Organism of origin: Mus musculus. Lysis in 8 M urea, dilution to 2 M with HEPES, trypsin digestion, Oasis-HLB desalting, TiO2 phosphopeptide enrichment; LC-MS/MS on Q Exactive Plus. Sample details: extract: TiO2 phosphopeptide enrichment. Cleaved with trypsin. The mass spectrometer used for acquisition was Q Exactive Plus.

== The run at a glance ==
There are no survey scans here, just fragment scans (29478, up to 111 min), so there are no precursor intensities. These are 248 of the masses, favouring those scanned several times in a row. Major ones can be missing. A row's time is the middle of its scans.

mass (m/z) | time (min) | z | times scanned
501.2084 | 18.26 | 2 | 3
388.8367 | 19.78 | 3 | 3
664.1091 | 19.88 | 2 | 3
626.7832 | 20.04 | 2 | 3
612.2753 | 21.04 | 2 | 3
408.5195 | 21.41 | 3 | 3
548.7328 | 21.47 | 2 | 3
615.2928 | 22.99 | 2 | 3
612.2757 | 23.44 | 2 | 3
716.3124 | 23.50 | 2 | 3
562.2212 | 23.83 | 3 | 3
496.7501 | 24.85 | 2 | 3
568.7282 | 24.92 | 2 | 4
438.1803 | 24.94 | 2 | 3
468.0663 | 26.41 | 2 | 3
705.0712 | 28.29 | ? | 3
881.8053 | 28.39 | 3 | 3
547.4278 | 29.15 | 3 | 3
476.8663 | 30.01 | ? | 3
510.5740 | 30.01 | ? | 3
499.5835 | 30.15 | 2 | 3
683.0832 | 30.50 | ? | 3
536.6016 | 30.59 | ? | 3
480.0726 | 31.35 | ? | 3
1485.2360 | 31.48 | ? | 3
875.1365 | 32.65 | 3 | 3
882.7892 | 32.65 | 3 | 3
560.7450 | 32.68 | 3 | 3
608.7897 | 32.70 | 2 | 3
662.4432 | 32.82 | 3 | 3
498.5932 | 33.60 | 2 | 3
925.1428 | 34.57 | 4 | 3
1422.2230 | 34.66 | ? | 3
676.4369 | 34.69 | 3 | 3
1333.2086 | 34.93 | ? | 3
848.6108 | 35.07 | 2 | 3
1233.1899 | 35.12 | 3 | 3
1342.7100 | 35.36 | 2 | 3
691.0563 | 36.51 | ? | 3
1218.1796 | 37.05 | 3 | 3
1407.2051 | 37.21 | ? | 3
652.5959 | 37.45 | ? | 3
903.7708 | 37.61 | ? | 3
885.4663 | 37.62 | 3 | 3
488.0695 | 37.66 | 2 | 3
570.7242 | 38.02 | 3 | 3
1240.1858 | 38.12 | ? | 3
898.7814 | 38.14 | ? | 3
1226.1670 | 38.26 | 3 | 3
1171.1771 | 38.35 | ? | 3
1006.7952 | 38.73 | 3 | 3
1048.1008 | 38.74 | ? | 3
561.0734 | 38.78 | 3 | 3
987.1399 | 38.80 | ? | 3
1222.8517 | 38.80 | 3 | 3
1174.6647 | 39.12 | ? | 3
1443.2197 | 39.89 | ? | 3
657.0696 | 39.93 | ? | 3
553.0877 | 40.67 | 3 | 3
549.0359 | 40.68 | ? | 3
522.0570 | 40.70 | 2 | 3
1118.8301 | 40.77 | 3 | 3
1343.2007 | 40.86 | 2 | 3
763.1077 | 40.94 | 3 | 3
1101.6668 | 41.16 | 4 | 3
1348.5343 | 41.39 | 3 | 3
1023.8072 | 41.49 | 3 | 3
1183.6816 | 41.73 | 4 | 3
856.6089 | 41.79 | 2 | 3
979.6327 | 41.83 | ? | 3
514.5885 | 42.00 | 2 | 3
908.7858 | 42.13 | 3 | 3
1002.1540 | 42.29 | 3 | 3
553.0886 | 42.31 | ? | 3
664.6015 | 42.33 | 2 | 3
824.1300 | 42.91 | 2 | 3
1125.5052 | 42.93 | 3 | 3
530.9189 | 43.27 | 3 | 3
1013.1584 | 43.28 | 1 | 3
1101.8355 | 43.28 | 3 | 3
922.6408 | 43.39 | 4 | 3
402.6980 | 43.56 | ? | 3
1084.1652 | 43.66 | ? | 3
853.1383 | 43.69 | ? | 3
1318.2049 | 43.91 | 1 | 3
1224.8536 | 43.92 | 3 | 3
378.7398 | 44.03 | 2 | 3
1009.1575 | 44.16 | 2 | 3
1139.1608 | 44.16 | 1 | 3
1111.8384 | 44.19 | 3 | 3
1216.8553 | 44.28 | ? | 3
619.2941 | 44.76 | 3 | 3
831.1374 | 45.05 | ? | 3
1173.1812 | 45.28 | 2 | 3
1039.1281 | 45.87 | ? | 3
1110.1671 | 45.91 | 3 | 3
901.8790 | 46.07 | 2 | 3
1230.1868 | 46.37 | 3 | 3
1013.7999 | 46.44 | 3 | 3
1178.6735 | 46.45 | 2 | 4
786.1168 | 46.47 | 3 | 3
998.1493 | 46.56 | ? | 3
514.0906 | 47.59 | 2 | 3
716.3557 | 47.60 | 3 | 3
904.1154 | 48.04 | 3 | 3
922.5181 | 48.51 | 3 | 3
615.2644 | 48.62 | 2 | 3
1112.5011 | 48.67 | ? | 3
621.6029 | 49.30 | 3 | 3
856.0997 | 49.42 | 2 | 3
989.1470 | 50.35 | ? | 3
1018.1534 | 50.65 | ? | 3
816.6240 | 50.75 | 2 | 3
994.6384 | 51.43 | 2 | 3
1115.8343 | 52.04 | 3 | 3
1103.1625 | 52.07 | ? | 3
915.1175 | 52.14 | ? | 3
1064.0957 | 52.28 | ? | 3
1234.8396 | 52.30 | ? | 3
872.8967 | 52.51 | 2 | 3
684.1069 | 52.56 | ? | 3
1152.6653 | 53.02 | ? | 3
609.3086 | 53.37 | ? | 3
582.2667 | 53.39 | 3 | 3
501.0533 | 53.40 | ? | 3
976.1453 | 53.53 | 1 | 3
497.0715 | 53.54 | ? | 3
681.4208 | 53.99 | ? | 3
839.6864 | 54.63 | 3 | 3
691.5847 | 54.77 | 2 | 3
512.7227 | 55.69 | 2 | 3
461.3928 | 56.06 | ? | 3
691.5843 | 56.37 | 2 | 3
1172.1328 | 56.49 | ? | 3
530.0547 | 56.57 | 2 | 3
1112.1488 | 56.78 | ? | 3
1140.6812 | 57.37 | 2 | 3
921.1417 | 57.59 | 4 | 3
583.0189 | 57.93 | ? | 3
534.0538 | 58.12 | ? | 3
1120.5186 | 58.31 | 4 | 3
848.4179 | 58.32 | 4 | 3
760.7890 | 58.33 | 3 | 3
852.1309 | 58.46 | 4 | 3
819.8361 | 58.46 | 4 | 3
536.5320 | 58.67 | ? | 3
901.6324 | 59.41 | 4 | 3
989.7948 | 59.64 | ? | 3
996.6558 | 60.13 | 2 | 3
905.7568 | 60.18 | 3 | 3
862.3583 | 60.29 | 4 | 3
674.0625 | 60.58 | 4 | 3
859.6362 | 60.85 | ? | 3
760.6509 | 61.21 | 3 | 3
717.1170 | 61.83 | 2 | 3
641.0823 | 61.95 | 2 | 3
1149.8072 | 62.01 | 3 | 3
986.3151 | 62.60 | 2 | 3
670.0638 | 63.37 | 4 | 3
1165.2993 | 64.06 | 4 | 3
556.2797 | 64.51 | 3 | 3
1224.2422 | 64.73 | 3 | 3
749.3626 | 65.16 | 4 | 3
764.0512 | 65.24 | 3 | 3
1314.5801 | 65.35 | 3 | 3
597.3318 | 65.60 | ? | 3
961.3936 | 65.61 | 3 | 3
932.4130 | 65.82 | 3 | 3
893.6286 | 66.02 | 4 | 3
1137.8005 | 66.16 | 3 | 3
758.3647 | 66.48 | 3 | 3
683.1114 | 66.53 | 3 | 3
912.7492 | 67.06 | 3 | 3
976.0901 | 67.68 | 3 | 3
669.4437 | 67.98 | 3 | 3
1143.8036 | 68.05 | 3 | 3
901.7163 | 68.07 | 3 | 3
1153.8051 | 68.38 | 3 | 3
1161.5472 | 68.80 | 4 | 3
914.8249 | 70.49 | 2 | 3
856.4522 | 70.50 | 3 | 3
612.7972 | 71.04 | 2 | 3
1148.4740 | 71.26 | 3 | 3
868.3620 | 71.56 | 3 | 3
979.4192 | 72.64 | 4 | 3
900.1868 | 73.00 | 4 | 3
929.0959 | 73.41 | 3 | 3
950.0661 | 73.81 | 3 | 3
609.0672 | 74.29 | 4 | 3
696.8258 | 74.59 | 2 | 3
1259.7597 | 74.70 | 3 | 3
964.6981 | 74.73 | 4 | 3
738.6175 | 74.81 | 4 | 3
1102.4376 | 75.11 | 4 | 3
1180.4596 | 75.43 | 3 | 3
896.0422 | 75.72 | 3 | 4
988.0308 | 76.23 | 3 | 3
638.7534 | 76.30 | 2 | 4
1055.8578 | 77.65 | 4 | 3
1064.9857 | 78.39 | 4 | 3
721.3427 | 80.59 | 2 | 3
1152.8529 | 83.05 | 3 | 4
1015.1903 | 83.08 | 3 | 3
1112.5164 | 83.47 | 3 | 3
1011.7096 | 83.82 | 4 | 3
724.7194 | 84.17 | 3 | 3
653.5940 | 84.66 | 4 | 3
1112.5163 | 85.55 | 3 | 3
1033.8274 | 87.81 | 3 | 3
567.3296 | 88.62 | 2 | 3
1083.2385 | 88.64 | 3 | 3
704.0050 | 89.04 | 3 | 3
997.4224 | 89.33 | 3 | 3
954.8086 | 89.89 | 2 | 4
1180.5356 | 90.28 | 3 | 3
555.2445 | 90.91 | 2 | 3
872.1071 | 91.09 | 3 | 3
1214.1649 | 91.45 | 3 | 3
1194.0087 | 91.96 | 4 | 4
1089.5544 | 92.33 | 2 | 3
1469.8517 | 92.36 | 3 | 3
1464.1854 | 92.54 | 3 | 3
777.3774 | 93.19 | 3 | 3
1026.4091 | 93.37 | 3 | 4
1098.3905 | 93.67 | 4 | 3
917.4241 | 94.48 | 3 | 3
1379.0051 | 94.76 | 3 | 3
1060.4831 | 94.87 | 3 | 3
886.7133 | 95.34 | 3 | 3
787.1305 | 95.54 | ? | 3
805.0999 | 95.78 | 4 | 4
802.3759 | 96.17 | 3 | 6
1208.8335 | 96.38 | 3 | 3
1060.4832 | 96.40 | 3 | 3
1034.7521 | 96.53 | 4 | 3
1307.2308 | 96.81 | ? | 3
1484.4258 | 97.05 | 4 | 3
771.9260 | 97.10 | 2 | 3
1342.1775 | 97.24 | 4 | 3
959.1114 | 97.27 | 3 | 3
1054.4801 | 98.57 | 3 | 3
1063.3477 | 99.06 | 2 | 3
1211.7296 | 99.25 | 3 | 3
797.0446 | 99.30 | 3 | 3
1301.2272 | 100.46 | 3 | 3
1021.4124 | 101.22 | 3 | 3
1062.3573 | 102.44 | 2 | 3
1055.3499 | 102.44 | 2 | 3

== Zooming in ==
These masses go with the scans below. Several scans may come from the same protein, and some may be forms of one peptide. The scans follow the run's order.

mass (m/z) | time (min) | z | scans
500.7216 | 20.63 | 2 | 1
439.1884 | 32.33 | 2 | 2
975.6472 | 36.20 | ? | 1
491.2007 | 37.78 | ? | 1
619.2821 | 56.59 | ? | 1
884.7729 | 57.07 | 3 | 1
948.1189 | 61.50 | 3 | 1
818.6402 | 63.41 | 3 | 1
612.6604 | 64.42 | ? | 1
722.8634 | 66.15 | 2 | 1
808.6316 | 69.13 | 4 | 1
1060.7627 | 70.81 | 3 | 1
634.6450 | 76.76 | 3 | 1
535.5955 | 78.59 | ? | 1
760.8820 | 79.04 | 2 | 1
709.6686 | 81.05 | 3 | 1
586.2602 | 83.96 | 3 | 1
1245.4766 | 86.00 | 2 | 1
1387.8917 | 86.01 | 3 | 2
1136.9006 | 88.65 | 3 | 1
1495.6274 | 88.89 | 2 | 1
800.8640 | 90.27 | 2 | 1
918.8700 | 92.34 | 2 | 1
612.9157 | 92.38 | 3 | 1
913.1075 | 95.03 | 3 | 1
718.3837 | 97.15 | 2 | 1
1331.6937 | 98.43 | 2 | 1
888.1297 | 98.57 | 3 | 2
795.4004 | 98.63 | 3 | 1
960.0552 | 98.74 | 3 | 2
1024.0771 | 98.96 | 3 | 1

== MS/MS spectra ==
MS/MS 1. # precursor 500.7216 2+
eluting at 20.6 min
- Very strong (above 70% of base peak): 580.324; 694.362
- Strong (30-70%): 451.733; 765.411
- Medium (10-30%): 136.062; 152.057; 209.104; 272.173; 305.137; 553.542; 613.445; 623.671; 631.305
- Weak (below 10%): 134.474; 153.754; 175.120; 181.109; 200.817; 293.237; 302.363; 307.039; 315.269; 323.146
Match: HANPAAS[Phospho]PR (0.99)
Source protein: Claspin (Clspn, Q80YR7)
Fragment ions: 175.12 = y1, 181.11 = a2, 209.10 = b2, 272.17 = y2, 305.14 = b3-H2O, 323.15 = b3, 451.73 = parent-H3PO4++, 580.32 = y6-H3PO4, 631.31 = b7-H3PO4, 694.36 = y7-H3PO4, 765.41 = y8-H3PO4

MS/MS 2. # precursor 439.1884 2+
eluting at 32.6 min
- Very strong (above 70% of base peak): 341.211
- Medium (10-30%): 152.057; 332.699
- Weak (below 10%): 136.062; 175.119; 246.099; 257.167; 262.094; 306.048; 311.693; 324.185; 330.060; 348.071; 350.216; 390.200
Match: unidentified

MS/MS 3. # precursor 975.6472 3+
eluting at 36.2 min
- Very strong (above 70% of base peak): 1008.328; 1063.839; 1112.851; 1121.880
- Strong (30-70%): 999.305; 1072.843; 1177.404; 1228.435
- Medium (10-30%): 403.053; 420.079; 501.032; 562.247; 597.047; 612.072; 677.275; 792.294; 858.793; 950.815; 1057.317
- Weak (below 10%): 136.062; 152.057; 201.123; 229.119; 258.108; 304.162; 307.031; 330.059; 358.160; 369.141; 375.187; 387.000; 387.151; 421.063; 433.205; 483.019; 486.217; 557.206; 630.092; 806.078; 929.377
Match: VEEQVEDS[Phospho]DDEEDDDS[Phospho]HDDEEER (0.99)
Source protein: RNA-binding protein 28 (Rbm28, Q8CGC6)
Fragment ions: 201.12 = a2, 229.12 = b2, 304.16 = y2, 358.16 = b3, 369.14 = int(EEQ-H2O), 387.15 = int(EEQ), 433.21 = y3, 486.22 = b4, 557.21 = y9-H3PO4++, 562.25 = y4, 677.28 = y5, 792.29 = y6, 858.79 = y14-H3PO4++, 1057.32 = y17-H3PO4++, 1228.44 = y10-H3PO4

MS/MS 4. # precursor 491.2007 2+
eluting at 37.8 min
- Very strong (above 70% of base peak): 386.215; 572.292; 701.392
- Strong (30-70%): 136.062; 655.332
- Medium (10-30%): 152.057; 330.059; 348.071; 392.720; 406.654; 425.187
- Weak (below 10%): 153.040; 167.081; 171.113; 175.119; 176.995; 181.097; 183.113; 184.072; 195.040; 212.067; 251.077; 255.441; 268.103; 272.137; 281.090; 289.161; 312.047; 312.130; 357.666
Match: NNT[Phospho]WPNR (0.99)
Source protein: Granule associated Rac and RHOG effector 1 (Garre1, Q8C5X1)
Fragment ions: 175.12 = y1, 212.07 = b2-NH3, 272.14 = y2-NH3, 289.16 = y2, 312.13 = b3-H3PO4, 386.22 = y3, 572.29 = y4, 655.33 = y5-H3PO4

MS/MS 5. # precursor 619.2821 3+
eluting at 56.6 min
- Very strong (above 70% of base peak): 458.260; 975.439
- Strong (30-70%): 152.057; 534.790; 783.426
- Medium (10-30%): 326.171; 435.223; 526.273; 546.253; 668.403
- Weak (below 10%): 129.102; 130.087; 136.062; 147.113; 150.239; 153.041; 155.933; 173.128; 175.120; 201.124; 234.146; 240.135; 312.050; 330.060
Match: KESLPLDLS[Phospho]DDQSNSK (0.90)
Source protein: Nuclear valosin-containing protein-like (Nvl, Q9DBY8)
Fragment ions: 129.10 = y1-H2O, 130.09 = y1-NH3, 147.11 = y1, 173.13 = int(SL-CO), 201.12 = int(SL), 234.15 = y2, 240.14 = b2-H2O, 326.17 = int(PLD), 435.22 = y4, 458.26 = b4, 546.25 = y5-NH3, 668.40 = b6, 783.43 = b7, 975.44 = y9-H3PO4

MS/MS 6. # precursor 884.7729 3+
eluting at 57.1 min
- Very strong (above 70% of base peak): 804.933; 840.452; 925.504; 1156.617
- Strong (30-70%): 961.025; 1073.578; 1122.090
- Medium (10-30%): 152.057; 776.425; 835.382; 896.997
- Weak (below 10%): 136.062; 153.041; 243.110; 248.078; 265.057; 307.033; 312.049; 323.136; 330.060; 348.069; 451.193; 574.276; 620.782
Match: NQPS[Phospho]PQAGLAGPGPAGYGAARPTIPAR (0.90)
Source protein: Synaptojanin-1 (Synj1, Q8CHC4)
Fragment ions: 243.11 = b2, 265.06 = int(PS[Phospho]), 323.14 = b3-NH3, 776.43 = y16++, 804.93 = y17++, 840.45 = y18++, 897.00 = y19++, 925.50 = y20++, 961.03 = y21++, 1073.58 = y23++, 1156.62 = y25-H3PO4++

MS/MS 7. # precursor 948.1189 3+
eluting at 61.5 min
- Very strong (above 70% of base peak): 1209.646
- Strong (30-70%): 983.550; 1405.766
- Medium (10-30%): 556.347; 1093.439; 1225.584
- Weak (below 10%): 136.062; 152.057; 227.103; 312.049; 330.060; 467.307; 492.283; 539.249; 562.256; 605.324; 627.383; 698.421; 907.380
Match: RKTVS[Phospho]FS[Phospho]AAEEAPVPEPSTAAPLQAK (0.20); RKT[Phospho]VS[Phospho]FSAAEEAPVPEPSTAAPLQAK (0.20); RKT[Phospho]VSFS[Phospho]AAEEAPVPEPSTAAPLQAK (0.20)
Source protein: Histone-lysine N-methyltransferase SETD1A (Setd1a, E9PYH6), if the peptide is right
Fragment ions (top candidate): 227.10 = int(PE), 467.31 = b4-H2O, 492.28 = y10++, 556.35 = y5, 605.32 = y12++, 627.38 = y6, 698.42 = y7, 983.55 = y10, 1209.65 = y12, 1405.77 = y14

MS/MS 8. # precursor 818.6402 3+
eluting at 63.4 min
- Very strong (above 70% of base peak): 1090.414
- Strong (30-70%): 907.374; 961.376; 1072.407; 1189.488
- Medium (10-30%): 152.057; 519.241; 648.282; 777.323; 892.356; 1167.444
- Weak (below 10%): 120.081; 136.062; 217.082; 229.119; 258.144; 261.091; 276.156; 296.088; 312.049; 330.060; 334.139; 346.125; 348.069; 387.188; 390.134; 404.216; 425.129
Match: FGESEEVEMEVES[Phospho]DEEDQEK (0.99)
Source protein: Splicing factor 3A subunit 1 (Sf3a1, Q8K4Z5)
Fragment ions: 120.08 = immonium F, 217.08 = int(ES), 229.12 = int(EV), 258.14 = y2-H2O, 261.09 = int(EM), 276.16 = y2, 334.14 = b3, 346.13 = int(ESE), 387.19 = y3-NH3, 390.13 = int(EME), 404.22 = y3, 519.24 = y4, 648.28 = y5, 777.32 = y6, 892.36 = y7, 907.37 = b8, 961.38 = y8-H3PO4, 1090.41 = y9-H3PO4, 1167.44 = b10, 1189.49 = y10-H3PO4

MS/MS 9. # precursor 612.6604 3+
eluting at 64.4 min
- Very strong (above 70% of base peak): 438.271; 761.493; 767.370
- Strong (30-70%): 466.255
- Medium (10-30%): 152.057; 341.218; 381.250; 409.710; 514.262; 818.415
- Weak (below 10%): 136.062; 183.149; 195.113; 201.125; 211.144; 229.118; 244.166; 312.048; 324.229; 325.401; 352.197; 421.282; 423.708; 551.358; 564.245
Match: LDERPSS[Phospho]PIPLLPPPK (0.75); LDERPS[Phospho]SPIPLLPPPK (0.20)
Source protein: Histone-lysine N-methyltransferase SETD1A (Setd1a, E9PYH6)
Fragment ions (top candidate): 183.15 = int(PI-CO), 195.11 = int(PP), 201.13 = a2, 211.14 = int(PI), 229.12 = b2, 244.17 = y2, 324.23 = int(IPL), 341.22 = y3, 381.25 = y7++, 421.28 = int(PIPL), 438.27 = y4, 514.26 = b4, 551.36 = y5, 761.49 = y7, 767.37 = b7-H3PO4

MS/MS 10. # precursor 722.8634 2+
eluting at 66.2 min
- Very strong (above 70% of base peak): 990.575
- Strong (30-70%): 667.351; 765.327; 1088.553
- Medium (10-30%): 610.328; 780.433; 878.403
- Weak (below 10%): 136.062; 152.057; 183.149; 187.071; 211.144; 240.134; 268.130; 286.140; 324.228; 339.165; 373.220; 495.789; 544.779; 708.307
Match: EGVAPLLGPAS[Phospho]PTR (0.98)
Source protein: Kinase (Itpkb, B2RXC2)
Fragment ions: 183.15 = int(PL-CO), 187.07 = b2, 211.14 = int(PL), 268.13 = b3-H2O, 286.14 = b3, 324.23 = int(PLL), 339.17 = b4-H2O, 373.22 = y3, 495.79 = y10-H3PO4++, 544.78 = y10++, 610.33 = y6-H3PO4, 667.35 = y7-H3PO4, 708.31 = y6, 765.33 = y7, 780.43 = y8-H3PO4, 990.58 = y10-H3PO4, 1088.55 = y10

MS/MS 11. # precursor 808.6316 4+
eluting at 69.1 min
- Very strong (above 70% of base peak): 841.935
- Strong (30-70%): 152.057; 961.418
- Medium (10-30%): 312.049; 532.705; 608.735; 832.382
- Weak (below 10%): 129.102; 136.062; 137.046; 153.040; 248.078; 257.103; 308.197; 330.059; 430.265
Match: KHS[Phospho]SGEQETSTLPSPPLLTTVEDVNQDNK (0.15); KHSS[Phospho]GEQETSTLPSPPLLTTVEDVNQDNK (0.15); KHSSGEQETSTLPS[Phospho]PPLLTTVEDVNQDNK (0.10); KHSSGEQETS[Phospho]TLPSPPLLTTVEDVNQDNK (0.05)
Source protein: Granule associated Rac and RHOG effector 1 (Garre1, Q8C5X1), if the peptide is right
Fragment ions (top candidate): 129.10 = y1-H2O, 308.20 = int(PPL), 532.71 = b9++, 832.38 = y7, 841.94 = y15++, 961.42 = y8

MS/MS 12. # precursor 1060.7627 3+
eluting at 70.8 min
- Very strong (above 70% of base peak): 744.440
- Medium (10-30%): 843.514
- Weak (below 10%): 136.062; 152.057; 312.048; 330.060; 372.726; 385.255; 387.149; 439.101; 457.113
Match: ADEATAGGSRS[Phospho]EDEDEDDEDYVPYVPLR (0.20); ADEATAGGS[Phospho]RSEDEDEDDEDYVPYVPLR (0.20); ADEAT[Phospho]AGGSRSEDEDEDDEDYVPYVPLR (0.10)
Source protein: Probable ATP-dependent RNA helicase DDX41 (Ddx41, Q91VN6), if the peptide is right
Fragment ions (top candidate): 372.73 = y6++, 385.26 = y3, 387.15 = b4, 744.44 = y6, 843.51 = y7

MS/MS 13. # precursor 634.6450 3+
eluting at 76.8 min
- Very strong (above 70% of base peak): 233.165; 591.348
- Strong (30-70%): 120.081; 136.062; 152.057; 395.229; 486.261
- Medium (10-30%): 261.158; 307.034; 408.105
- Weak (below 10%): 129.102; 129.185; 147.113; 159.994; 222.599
Match: FLSS[Phospho]PQFSHSLPVFTK (0.50); FLSSPQFS[Phospho]HSLPVFTK (0.15); FLS[Phospho]SPQFSHSLPVFTK (0.10); FLSSPQFSHS[Phospho]LPVFTK (0.10)
Source protein: Centrosomal protein of 128 kDa (Cep128, Q8BI22)
Fragment ions (top candidate): 120.08 = immonium F, 129.10 = y1-H2O, 147.11 = y1, 233.17 = a2, 261.16 = b2, 395.23 = y3, 591.35 = y5

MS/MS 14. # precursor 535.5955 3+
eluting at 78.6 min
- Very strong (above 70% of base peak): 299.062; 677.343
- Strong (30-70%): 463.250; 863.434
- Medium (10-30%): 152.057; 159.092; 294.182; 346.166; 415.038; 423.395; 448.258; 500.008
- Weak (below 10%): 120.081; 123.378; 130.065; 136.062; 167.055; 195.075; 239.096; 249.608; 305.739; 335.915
Match: S[Phospho]PALPPVWDVSASAK (0.90)
Source protein: Homeobox protein DLX-6 (Dlx6, P70397)
Fragment ions: 159.09 = immonium W, 294.18 = int(PPV), 448.26 = b5-H3PO4, 463.25 = y5, 677.34 = y7, 863.43 = y8

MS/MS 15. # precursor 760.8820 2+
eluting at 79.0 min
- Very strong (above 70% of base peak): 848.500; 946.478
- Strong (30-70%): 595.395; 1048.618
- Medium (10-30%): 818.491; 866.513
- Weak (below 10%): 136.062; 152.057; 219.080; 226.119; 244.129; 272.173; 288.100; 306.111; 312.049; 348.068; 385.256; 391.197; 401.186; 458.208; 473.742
Match: GVSMSLPSS[Phospho]PLLPR (0.80); GVSMSLPS[Phospho]SPLLPR (0.10)
Source protein: Protein TANC1 (Tanc1, Q0VGY8)
Fragment ions (top candidate): 219.08 = int(SM), 226.12 = b3-H2O, 244.13 = b3, 272.17 = y2, 288.10 = int(SMS-H2O), 306.11 = int(SMS), 385.26 = y3, 473.74 = y8++, 595.40 = y5, 848.50 = y8-H3PO4, 946.48 = y8, 1048.62 = y10-H3PO4

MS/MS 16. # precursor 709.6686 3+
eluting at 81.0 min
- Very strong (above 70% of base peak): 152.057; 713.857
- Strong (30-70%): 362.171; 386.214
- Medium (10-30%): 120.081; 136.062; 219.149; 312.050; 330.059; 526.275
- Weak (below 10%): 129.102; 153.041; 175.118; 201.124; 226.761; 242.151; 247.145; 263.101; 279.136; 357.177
Match: VFDLQFSTDSIHLAS[Phospho]PNR (0.90)
Source protein: Condensin complex subunit 2 (Ncaph, Q8C156)
Fragment ions: 120.08 = immonium F, 175.12 = y1, 201.12 = int(SI), 219.15 = a2, 242.15 = int(LQ), 247.15 = b2, 263.10 = int(FD), 357.18 = int(DLQ), 362.17 = b3, 386.21 = y3, 526.28 = y5-H3PO4, 713.86 = y13-H3PO4++

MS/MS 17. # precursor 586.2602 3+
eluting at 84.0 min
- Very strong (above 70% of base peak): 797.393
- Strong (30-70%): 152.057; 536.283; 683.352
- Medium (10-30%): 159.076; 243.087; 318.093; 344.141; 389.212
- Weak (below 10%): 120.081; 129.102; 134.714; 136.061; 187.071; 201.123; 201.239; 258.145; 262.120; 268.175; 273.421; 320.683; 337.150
Match: DASDDLDDLNFFNQK (0.90)
Source protein: Eukaryotic translation initiation factor 2 subunit 2 (Eif2s2, Q99L45)
Fragment ions: 120.08 = immonium F, 129.10 = y1-H2O, 159.08 = a2, 187.07 = b2, 258.15 = y2-NH3, 262.12 = int(NF), 318.09 = int(SDD), 389.21 = y3, 536.28 = y4, 683.35 = y5, 797.39 = y6

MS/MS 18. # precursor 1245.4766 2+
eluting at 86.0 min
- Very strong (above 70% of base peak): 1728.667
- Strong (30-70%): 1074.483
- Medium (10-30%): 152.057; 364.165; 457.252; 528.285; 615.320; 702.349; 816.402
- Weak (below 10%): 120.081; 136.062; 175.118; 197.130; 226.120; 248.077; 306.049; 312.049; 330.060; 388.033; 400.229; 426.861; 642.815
Match: FS[Phospho]FLAS[Phospho]DTEEEEENSSAGPGAR (0.40); FS[Phospho]FLASDT[Phospho]EEEEENSSAGPGAR (0.25); FSFLAS[Phospho]DT[Phospho]EEEEENSSAGPGAR (0.20)
Source protein: Histone-lysine N-methyltransferase SETD1A (Setd1a, E9PYH6)
Fragment ions (top candidate): 120.08 = immonium F, 175.12 = y1, 226.12 = int(AGP), 364.17 = b3-H3PO4, 400.23 = y4, 457.25 = y5, 528.29 = y6, 615.32 = y7, 702.35 = y8, 816.40 = y9, 1074.48 = y11

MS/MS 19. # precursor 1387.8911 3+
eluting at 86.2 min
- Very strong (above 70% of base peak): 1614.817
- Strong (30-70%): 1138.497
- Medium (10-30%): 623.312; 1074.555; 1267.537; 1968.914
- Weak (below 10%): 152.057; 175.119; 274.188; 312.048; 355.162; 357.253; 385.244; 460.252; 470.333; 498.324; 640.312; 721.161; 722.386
Match: EIQNMDDNIDETYGVNVQFES[Phospho]DEEEGDEDVYGEVR (0.30); EIQNMDDNIDETY[Phospho]GVNVQFESDEEEGDEDVYGEVR (0.15); EIQNMDDNIDET[Phospho]YGVNVQFESDEEEGDEDVYGEVR (0.15)
Source protein: U5 small nuclear ribonucleoprotein 200 kDa helicase (Snrnp200, Q6P4T2), if the peptide is right
Fragment ions (top candidate): 175.12 = y1, 274.19 = y2, 460.25 = y4, 623.31 = y5, 722.39 = y6, 1138.50 = y10, 1267.54 = y11

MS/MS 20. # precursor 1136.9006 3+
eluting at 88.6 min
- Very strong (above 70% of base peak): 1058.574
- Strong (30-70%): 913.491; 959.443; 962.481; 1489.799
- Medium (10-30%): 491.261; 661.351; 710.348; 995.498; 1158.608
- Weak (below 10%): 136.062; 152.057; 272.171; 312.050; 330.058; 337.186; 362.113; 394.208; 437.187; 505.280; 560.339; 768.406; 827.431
Match: NQQQGLTGPAPPPAQPPAAPAPPS[Phospho]PPFGFQLPR (0.60)
Source protein: mRNA decay activator protein ZFP36L2 (Zfp36l2, P23949), if the peptide is right
Fragment ions: 272.17 = y2, 337.19 = int(PPAA), 362.11 = int(PPS[Phospho]), 394.21 = int(PPAQ), 491.26 = int(PPPAQ), 505.28 = int(PPAAPA), 661.35 = y12-H3PO4++, 710.35 = y12++, 913.49 = y18-H3PO4++, 962.48 = y18++, 995.50 = b10, 1058.57 = y9, 1158.61 = y23-H3PO4++, 1489.80 = y14-H3PO4

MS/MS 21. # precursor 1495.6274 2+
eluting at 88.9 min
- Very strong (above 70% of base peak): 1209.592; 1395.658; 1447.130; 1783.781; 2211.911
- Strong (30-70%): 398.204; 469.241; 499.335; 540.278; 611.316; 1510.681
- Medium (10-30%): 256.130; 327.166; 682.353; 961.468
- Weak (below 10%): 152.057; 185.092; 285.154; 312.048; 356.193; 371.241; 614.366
Match: [Acetyl]-AAAAAAAAAAGDS[Phospho]DSWDADTFSMEDPVRK (0.90); [Acetyl]-AAAAAAAAAAGDSDS[Phospho]WDADTFSMEDPVRK (0.05)
Source protein: Eukaryotic translation initiation factor 3 subunit J-A (Eif3j1, Q3UGC7) (or a close relative)
Fragment ions (top candidate): 185.09 = b2, 256.13 = b3, 285.15 = int(AAAA), 327.17 = b4, 398.20 = b5, 469.24 = b6, 499.34 = y4, 540.28 = b7, 611.32 = b8, 614.37 = y5, 682.35 = b9, 1209.59 = y10, 1395.66 = y12, 1510.68 = y13

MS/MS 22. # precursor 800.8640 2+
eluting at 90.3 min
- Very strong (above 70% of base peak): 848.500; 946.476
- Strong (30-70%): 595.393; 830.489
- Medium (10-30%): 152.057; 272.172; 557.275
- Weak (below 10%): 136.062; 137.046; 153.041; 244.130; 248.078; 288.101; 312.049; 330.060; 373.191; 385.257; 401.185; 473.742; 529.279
Match: GVSMS[Phospho]LPSS[Phospho]PLLPR (0.65); GVSMS[Phospho]LPS[Phospho]SPLLPR (0.10); GVS[Phospho]MSLPSS[Phospho]PLLPR (0.10)
Source protein: Protein TANC1 (Tanc1, Q0VGY8)
Fragment ions (top candidate): 244.13 = b3, 272.17 = y2, 385.26 = y3, 473.74 = y8++, 557.28 = b6-H3PO4, 595.39 = y5, 848.50 = y8-H3PO4, 946.48 = y8

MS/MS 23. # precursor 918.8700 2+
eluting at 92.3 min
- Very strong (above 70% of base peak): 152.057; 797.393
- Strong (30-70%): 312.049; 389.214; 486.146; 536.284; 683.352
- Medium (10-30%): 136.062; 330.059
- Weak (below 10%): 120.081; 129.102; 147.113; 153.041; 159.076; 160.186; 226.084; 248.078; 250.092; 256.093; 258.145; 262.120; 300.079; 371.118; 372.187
Compared with scan 17, this peptide measures about 79.97 Da heavier. Recurring here: that scan's y3, y4, y5 and y6.
Match: DAS[Phospho]DDLDDLNFFNQK (0.99)
Source protein: Eukaryotic translation initiation factor 2 subunit 2 (Eif2s2, Q99L45)
Fragment ions: 120.08 = immonium F, 129.10 = y1-H2O, 147.11 = y1, 159.08 = a2, 256.09 = b3-H3PO4, 258.15 = y2-NH3, 262.12 = int(NF), 371.12 = b4-H3PO4, 372.19 = y3-NH3, 389.21 = y3, 486.15 = b5-H3PO4, 536.28 = y4, 683.35 = y5, 797.39 = y6

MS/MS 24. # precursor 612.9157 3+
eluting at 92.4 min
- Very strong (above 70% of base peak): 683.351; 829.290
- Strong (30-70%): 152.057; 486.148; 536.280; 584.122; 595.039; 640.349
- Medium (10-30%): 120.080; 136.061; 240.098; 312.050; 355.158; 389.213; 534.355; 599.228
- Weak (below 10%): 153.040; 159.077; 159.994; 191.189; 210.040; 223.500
The same neutral mass as scan 23, in a different charge state and at about the same time. Shared peaks include that scan's y3, y4 and y5.
Match: DAS[Phospho]DDLDDLNFFNQK (0.90)
Source protein: Eukaryotic translation initiation factor 2 subunit 2 (Eif2s2, Q99L45)
Fragment ions: 120.08 = immonium F, 159.08 = a2, 389.21 = y3, 486.15 = b5-H3PO4, 536.28 = y4, 584.12 = b5, 599.23 = b6-H3PO4, 683.35 = y5, 829.29 = b8-H3PO4

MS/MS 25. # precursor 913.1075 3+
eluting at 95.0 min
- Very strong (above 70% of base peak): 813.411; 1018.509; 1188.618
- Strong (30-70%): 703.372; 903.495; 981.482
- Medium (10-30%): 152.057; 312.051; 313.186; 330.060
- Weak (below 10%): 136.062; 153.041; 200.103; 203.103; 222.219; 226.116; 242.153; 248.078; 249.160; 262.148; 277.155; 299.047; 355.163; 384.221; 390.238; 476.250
Match: AQLYLAPTSS[Phospho]PPNEGLDSLAQELSR (0.60); AQLYLAPTS[Phospho]SPPNEGLDSLAQELSR (0.15); AQLYLAPT[Phospho]SSPPNEGLDSLAQELSR (0.10)
Source protein: Centrobin (Cntrob, Q8CB62)
Fragment ions (top candidate): 200.10 = b2, 249.16 = int(LY-CO), 262.15 = y2, 277.16 = int(LY), 313.19 = b3, 390.24 = int(LYL), 476.25 = b4, 703.37 = y6, 813.41 = y15++, 903.50 = y8, 1018.51 = y9, 1188.62 = y11

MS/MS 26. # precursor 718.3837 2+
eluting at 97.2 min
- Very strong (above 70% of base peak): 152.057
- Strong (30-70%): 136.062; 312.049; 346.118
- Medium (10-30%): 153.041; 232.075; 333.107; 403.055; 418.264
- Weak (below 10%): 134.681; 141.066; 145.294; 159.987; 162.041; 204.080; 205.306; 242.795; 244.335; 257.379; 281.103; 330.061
Match: C[Carbamidomethyl]ANLFEALVGTLK (0.70)
Source protein: Costars family protein ABRACL (Abracl, Q4KML4), if the peptide is right
Fragment ions: 204.08 = a2, 232.08 = b2, 346.12 = b3, 418.26 = y4

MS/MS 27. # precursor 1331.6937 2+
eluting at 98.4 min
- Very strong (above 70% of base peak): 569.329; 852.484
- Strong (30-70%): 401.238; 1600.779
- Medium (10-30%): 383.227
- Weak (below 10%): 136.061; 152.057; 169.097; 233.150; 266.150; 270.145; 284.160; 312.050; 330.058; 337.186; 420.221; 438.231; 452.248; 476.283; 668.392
Match: KPSPTQAAET[Phospho]PALDLPLPSVPAPATL (0.35); KPS[Phospho]PTQAAETPALDLPLPSVPAPATL (0.20)
Source protein: Negative elongation factor B (Nelfb, Q8C4Y3), if the peptide is right
Fragment ions (top candidate): 169.10 = int(PA), 233.15 = y2, 266.15 = int(PAP), 270.15 = int(PAT), 284.16 = int(PSV), 337.19 = int(PAPA), 383.23 = y4-H2O, 401.24 = y4, 452.25 = int(PSVPA), 569.33 = y6, 668.39 = y7, 852.48 = y9, 1600.78 = b15

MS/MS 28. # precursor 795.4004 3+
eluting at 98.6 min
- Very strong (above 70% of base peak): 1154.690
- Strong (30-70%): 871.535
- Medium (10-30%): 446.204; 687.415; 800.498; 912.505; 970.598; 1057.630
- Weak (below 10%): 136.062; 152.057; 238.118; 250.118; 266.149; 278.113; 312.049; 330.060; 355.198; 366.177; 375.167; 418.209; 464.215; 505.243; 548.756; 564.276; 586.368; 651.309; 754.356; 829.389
Match: [Acetyl]-SS[Phospho]PPAPGTAGPTSPSVALTNLALR (0.35); [Acetyl]-SSPPAPGTAGPTS[Phospho]PSVALTNLALR (0.30); [Acetyl]-S[Phospho]SPPAPGTAGPTSPSVALTNLALR (0.10); [Acetyl]-SSPPAPGT[Phospho]AGPTSPSVALTNLALR (0.05)
Source protein: Serine and arginine-rich splicing factor 11 (Srsf11, E9Q6E5)
Fragment ions (top candidate): 266.15 = int(PPA), 355.20 = int(PSVA), 464.22 = b5-H3PO4, 586.37 = y5, 687.42 = y6, 800.50 = y7, 871.54 = y8, 970.60 = y9, 1057.63 = y10, 1154.69 = y11

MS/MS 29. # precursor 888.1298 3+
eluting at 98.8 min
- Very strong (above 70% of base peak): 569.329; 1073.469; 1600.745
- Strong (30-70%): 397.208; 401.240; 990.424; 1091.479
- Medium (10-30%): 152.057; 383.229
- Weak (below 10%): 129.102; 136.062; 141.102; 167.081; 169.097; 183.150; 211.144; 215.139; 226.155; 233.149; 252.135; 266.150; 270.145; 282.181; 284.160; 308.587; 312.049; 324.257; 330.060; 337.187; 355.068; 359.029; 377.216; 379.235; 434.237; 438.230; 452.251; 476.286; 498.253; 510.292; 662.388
Match: KPS[Phospho]PTQAAETPALDLPLPSVPAPATL (0.80); KPSPT[Phospho]QAAETPALDLPLPSVPAPATL (0.10)
Source protein: Negative elongation factor B (Nelfb, Q8C4Y3)
Fragment ions (top candidate): 141.10 = int(PA-CO), 169.10 = int(PA), 183.15 = int(LP-CO), 211.14 = int(LP), 215.14 = y2-H2O, 226.16 = b2, 233.15 = y2, 252.14 = int(TPA-H2O), 266.15 = int(PAP), 270.15 = int(TPA), 282.18 = int(PAL), 284.16 = int(PSV), 337.19 = int(PAPA), 383.23 = y4-H2O, 397.21 = int(PALD), 401.24 = y4, 452.25 = int(PSVPA), 510.29 = int(PALDL), 569.33 = y6, 990.42 = b9, 1073.47 = b10-H2O, 1091.48 = b10

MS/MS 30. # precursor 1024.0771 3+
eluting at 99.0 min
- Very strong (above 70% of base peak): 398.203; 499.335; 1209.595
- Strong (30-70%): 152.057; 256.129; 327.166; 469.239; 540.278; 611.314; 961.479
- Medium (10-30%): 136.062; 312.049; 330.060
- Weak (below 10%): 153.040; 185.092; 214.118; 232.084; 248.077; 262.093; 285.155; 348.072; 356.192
Compared with scan 21, the neutral mass is about 79.97 Da heavier. Recurring here: that scan's b3, b4, b5, b6, b7, b8, y4 and y10.
Match: [Acetyl]-AAAAAAAAAAGDS[Phospho]DS[Phospho]WDADTFSMEDPVRK (0.85)
Source protein: Eukaryotic translation initiation factor 3 subunit J-A (Eif3j1, Q3UGC7) (or a close relative)
Fragment ions: 185.09 = b2, 214.12 = int(AAA), 256.13 = b3, 285.16 = int(AAAA), 327.17 = b4, 398.20 = b5, 469.24 = b6, 499.34 = y4, 540.28 = b7, 611.31 = b8, 961.48 = y8, 1209.60 = y10

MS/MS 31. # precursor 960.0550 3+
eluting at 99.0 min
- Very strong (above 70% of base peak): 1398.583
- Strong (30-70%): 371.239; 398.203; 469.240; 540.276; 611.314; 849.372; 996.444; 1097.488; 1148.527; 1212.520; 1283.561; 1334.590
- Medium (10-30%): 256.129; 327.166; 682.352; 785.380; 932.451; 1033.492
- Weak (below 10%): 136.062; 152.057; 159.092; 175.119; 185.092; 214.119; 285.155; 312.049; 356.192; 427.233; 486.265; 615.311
Compared with scan 21, the neutral mass is about 112.10 Da lighter. The peaks in common include that scan's b2, b3, b4, b5, b6, b7, b8 and b9. Shifted by that mass: that scan's y10 to 1097.49 (y9 here), y12 to 1283.56 (y11 here), y13 to 1398.58 (y12 here).
Match: [Acetyl]-AAAAAAAAAAGDS[Phospho]DSWDADTFSM[Oxidation]EDPVR (0.70); [Acetyl]-AAAAAAAAAAGDSDS[Phospho]WDADTFSM[Oxidation]EDPVR (0.25)
Source protein: Eukaryotic translation initiation factor 3 subunit J-A (Eif3j1, Q3UGC7) (or a close relative)
Fragment ions (top candidate): 159.09 = immonium W, 175.12 = y1, 185.09 = b2, 214.12 = int(AAA), 256.13 = b3, 285.16 = int(AAAA), 327.17 = b4, 371.24 = y3, 398.20 = b5, 469.24 = b6, 486.27 = y4, 540.28 = b7, 611.31 = b8, 615.31 = y5, 682.35 = b9, 785.38 = y7-CH4SO, 849.37 = y7, 932.45 = y8-CH4SO, 996.44 = y8, 1033.49 = y9-CH4SO, 1097.49 = y9, 1148.53 = y10-CH4SO, 1212.52 = y10, 1283.56 = y11, 1334.59 = y12-CH4SO, 1398.58 = y12

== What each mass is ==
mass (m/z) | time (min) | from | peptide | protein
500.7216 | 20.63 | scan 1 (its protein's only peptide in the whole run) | HANPAAS[Phospho]PR | Clspn (rests on one peptide)
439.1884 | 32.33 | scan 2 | unassigned | -
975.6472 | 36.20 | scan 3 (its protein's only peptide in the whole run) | VEEQVEDS[Phospho]DDEEDDDS[Phospho]HDDEEER | Rbm28 (rests on one peptide)
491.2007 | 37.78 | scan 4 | NNT[Phospho]WPNR | Garre1
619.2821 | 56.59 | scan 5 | KESLPLDLS[Phospho]DDQSNSK | Nvl
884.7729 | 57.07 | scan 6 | NQPS[Phospho]PQAGLAGPGPAGYGAARPTIPAR | Synj1
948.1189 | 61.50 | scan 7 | RKTVS[Phospho]FS[Phospho]AAEEAPVPEPSTAAPLQAK (only a guess) | Setd1a, if the peptide is right
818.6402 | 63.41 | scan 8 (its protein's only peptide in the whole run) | FGESEEVEMEVES[Phospho]DEEDQEK | Sf3a1 (rests on one peptide)
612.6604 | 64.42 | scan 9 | LDERPSS[Phospho]PIPLLPPPK (site uncertain) | Setd1a
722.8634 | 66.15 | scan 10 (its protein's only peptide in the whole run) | EGVAPLLGPAS[Phospho]PTR | Itpkb (rests on one peptide)
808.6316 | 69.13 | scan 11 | KHS[Phospho]SGEQETSTLPSPPLLTTVEDVNQDNK (only a guess) | Garre1, if the peptide is right
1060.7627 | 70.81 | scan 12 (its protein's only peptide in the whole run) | ADEATAGGSRS[Phospho]EDEDEDDEDYVPYVPLR (only a guess) | Ddx41, if the peptide is right (rests on one peptide)
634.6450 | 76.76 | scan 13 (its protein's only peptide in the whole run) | FLSS[Phospho]PQFSHSLPVFTK (site uncertain) | Cep128 (rests on one peptide)
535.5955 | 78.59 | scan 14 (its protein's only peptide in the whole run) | S[Phospho]PALPPVWDVSASAK | Dlx6 (rests on one peptide)
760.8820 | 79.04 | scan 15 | GVSMSLPSS[Phospho]PLLPR (site uncertain) | Tanc1
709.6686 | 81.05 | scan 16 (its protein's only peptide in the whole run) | VFDLQFSTDSIHLAS[Phospho]PNR | Ncaph (rests on one peptide)
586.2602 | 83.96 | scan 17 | DASDDLDDLNFFNQK | Eif2s2
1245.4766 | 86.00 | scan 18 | FS[Phospho]FLAS[Phospho]DTEEEEENSSAGPGAR (site uncertain) | Setd1a
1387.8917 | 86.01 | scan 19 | EIQNMDDNIDETYGVNVQFES[Phospho]DEEEGDEDVYGEVR (only a guess) | Snrnp200, if the peptide is right
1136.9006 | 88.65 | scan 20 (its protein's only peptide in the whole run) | NQQQGLTGPAPPPAQPPAAPAPPS[Phospho]PPFGFQLPR (uncertain) | Zfp36l2, if the peptide is right (rests on one peptide)
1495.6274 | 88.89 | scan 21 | [Acetyl]-AAAAAAAAAAGDS[Phospho]DSWDADTFSMEDPVRK (site uncertain) | Eif3j1 (or a close relative)
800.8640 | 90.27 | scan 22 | GVSMS[Phospho]LPSS[Phospho]PLLPR (site uncertain) | Tanc1
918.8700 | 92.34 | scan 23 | DAS[Phospho]DDLDDLNFFNQK | Eif2s2
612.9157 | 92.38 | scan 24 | DAS[Phospho]DDLDDLNFFNQK | Eif2s2
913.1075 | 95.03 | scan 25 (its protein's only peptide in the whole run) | AQLYLAPTSS[Phospho]PPNEGLDSLAQELSR (site uncertain) | Cntrob (rests on one peptide)
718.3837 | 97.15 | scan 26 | C[Carbamidomethyl]ANLFEALVGTLK (uncertain) | Abracl, if the peptide is right
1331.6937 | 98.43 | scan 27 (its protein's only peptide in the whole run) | KPSPTQAAET[Phospho]PALDLPLPSVPAPATL (only a guess) | Nelfb, if the peptide is right (rests on one peptide)
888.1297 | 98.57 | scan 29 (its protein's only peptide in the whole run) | KPS[Phospho]PTQAAETPALDLPLPSVPAPATL (site uncertain) | Nelfb (rests on one peptide)
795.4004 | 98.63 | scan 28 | [Acetyl]-SS[Phospho]PPAPGTAGPTSPSVALTNLALR (site uncertain) | Srsf11
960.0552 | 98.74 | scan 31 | [Acetyl]-AAAAAAAAAAGDS[Phospho]DSWDADTFSM[Oxidation]EDPVR (site uncertain) | Eif3j1 (or a close relative)
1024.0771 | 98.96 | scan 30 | [Acetyl]-AAAAAAAAAAGDS[Phospho]DS[Phospho]WDADTFSMEDPVRK | Eif3j1 (or a close relative)

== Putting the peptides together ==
- Scans 9 and 18: 2 peptides of Histone-lysine N-methyltransferase SETD1A (Setd1a, E9PYH6). These scans cover residues 516-537 and 1154-1169 of its 1716 residues. Scan 7 may belong here too.
- Scans 21, 30 and 31: 2 peptides of Eukaryotic translation initiation factor 3 subunit J-A (Eif3j1, Q3UGC7). These scans cover residues 2-30 of its 261 residues. Each could also come from a close relative.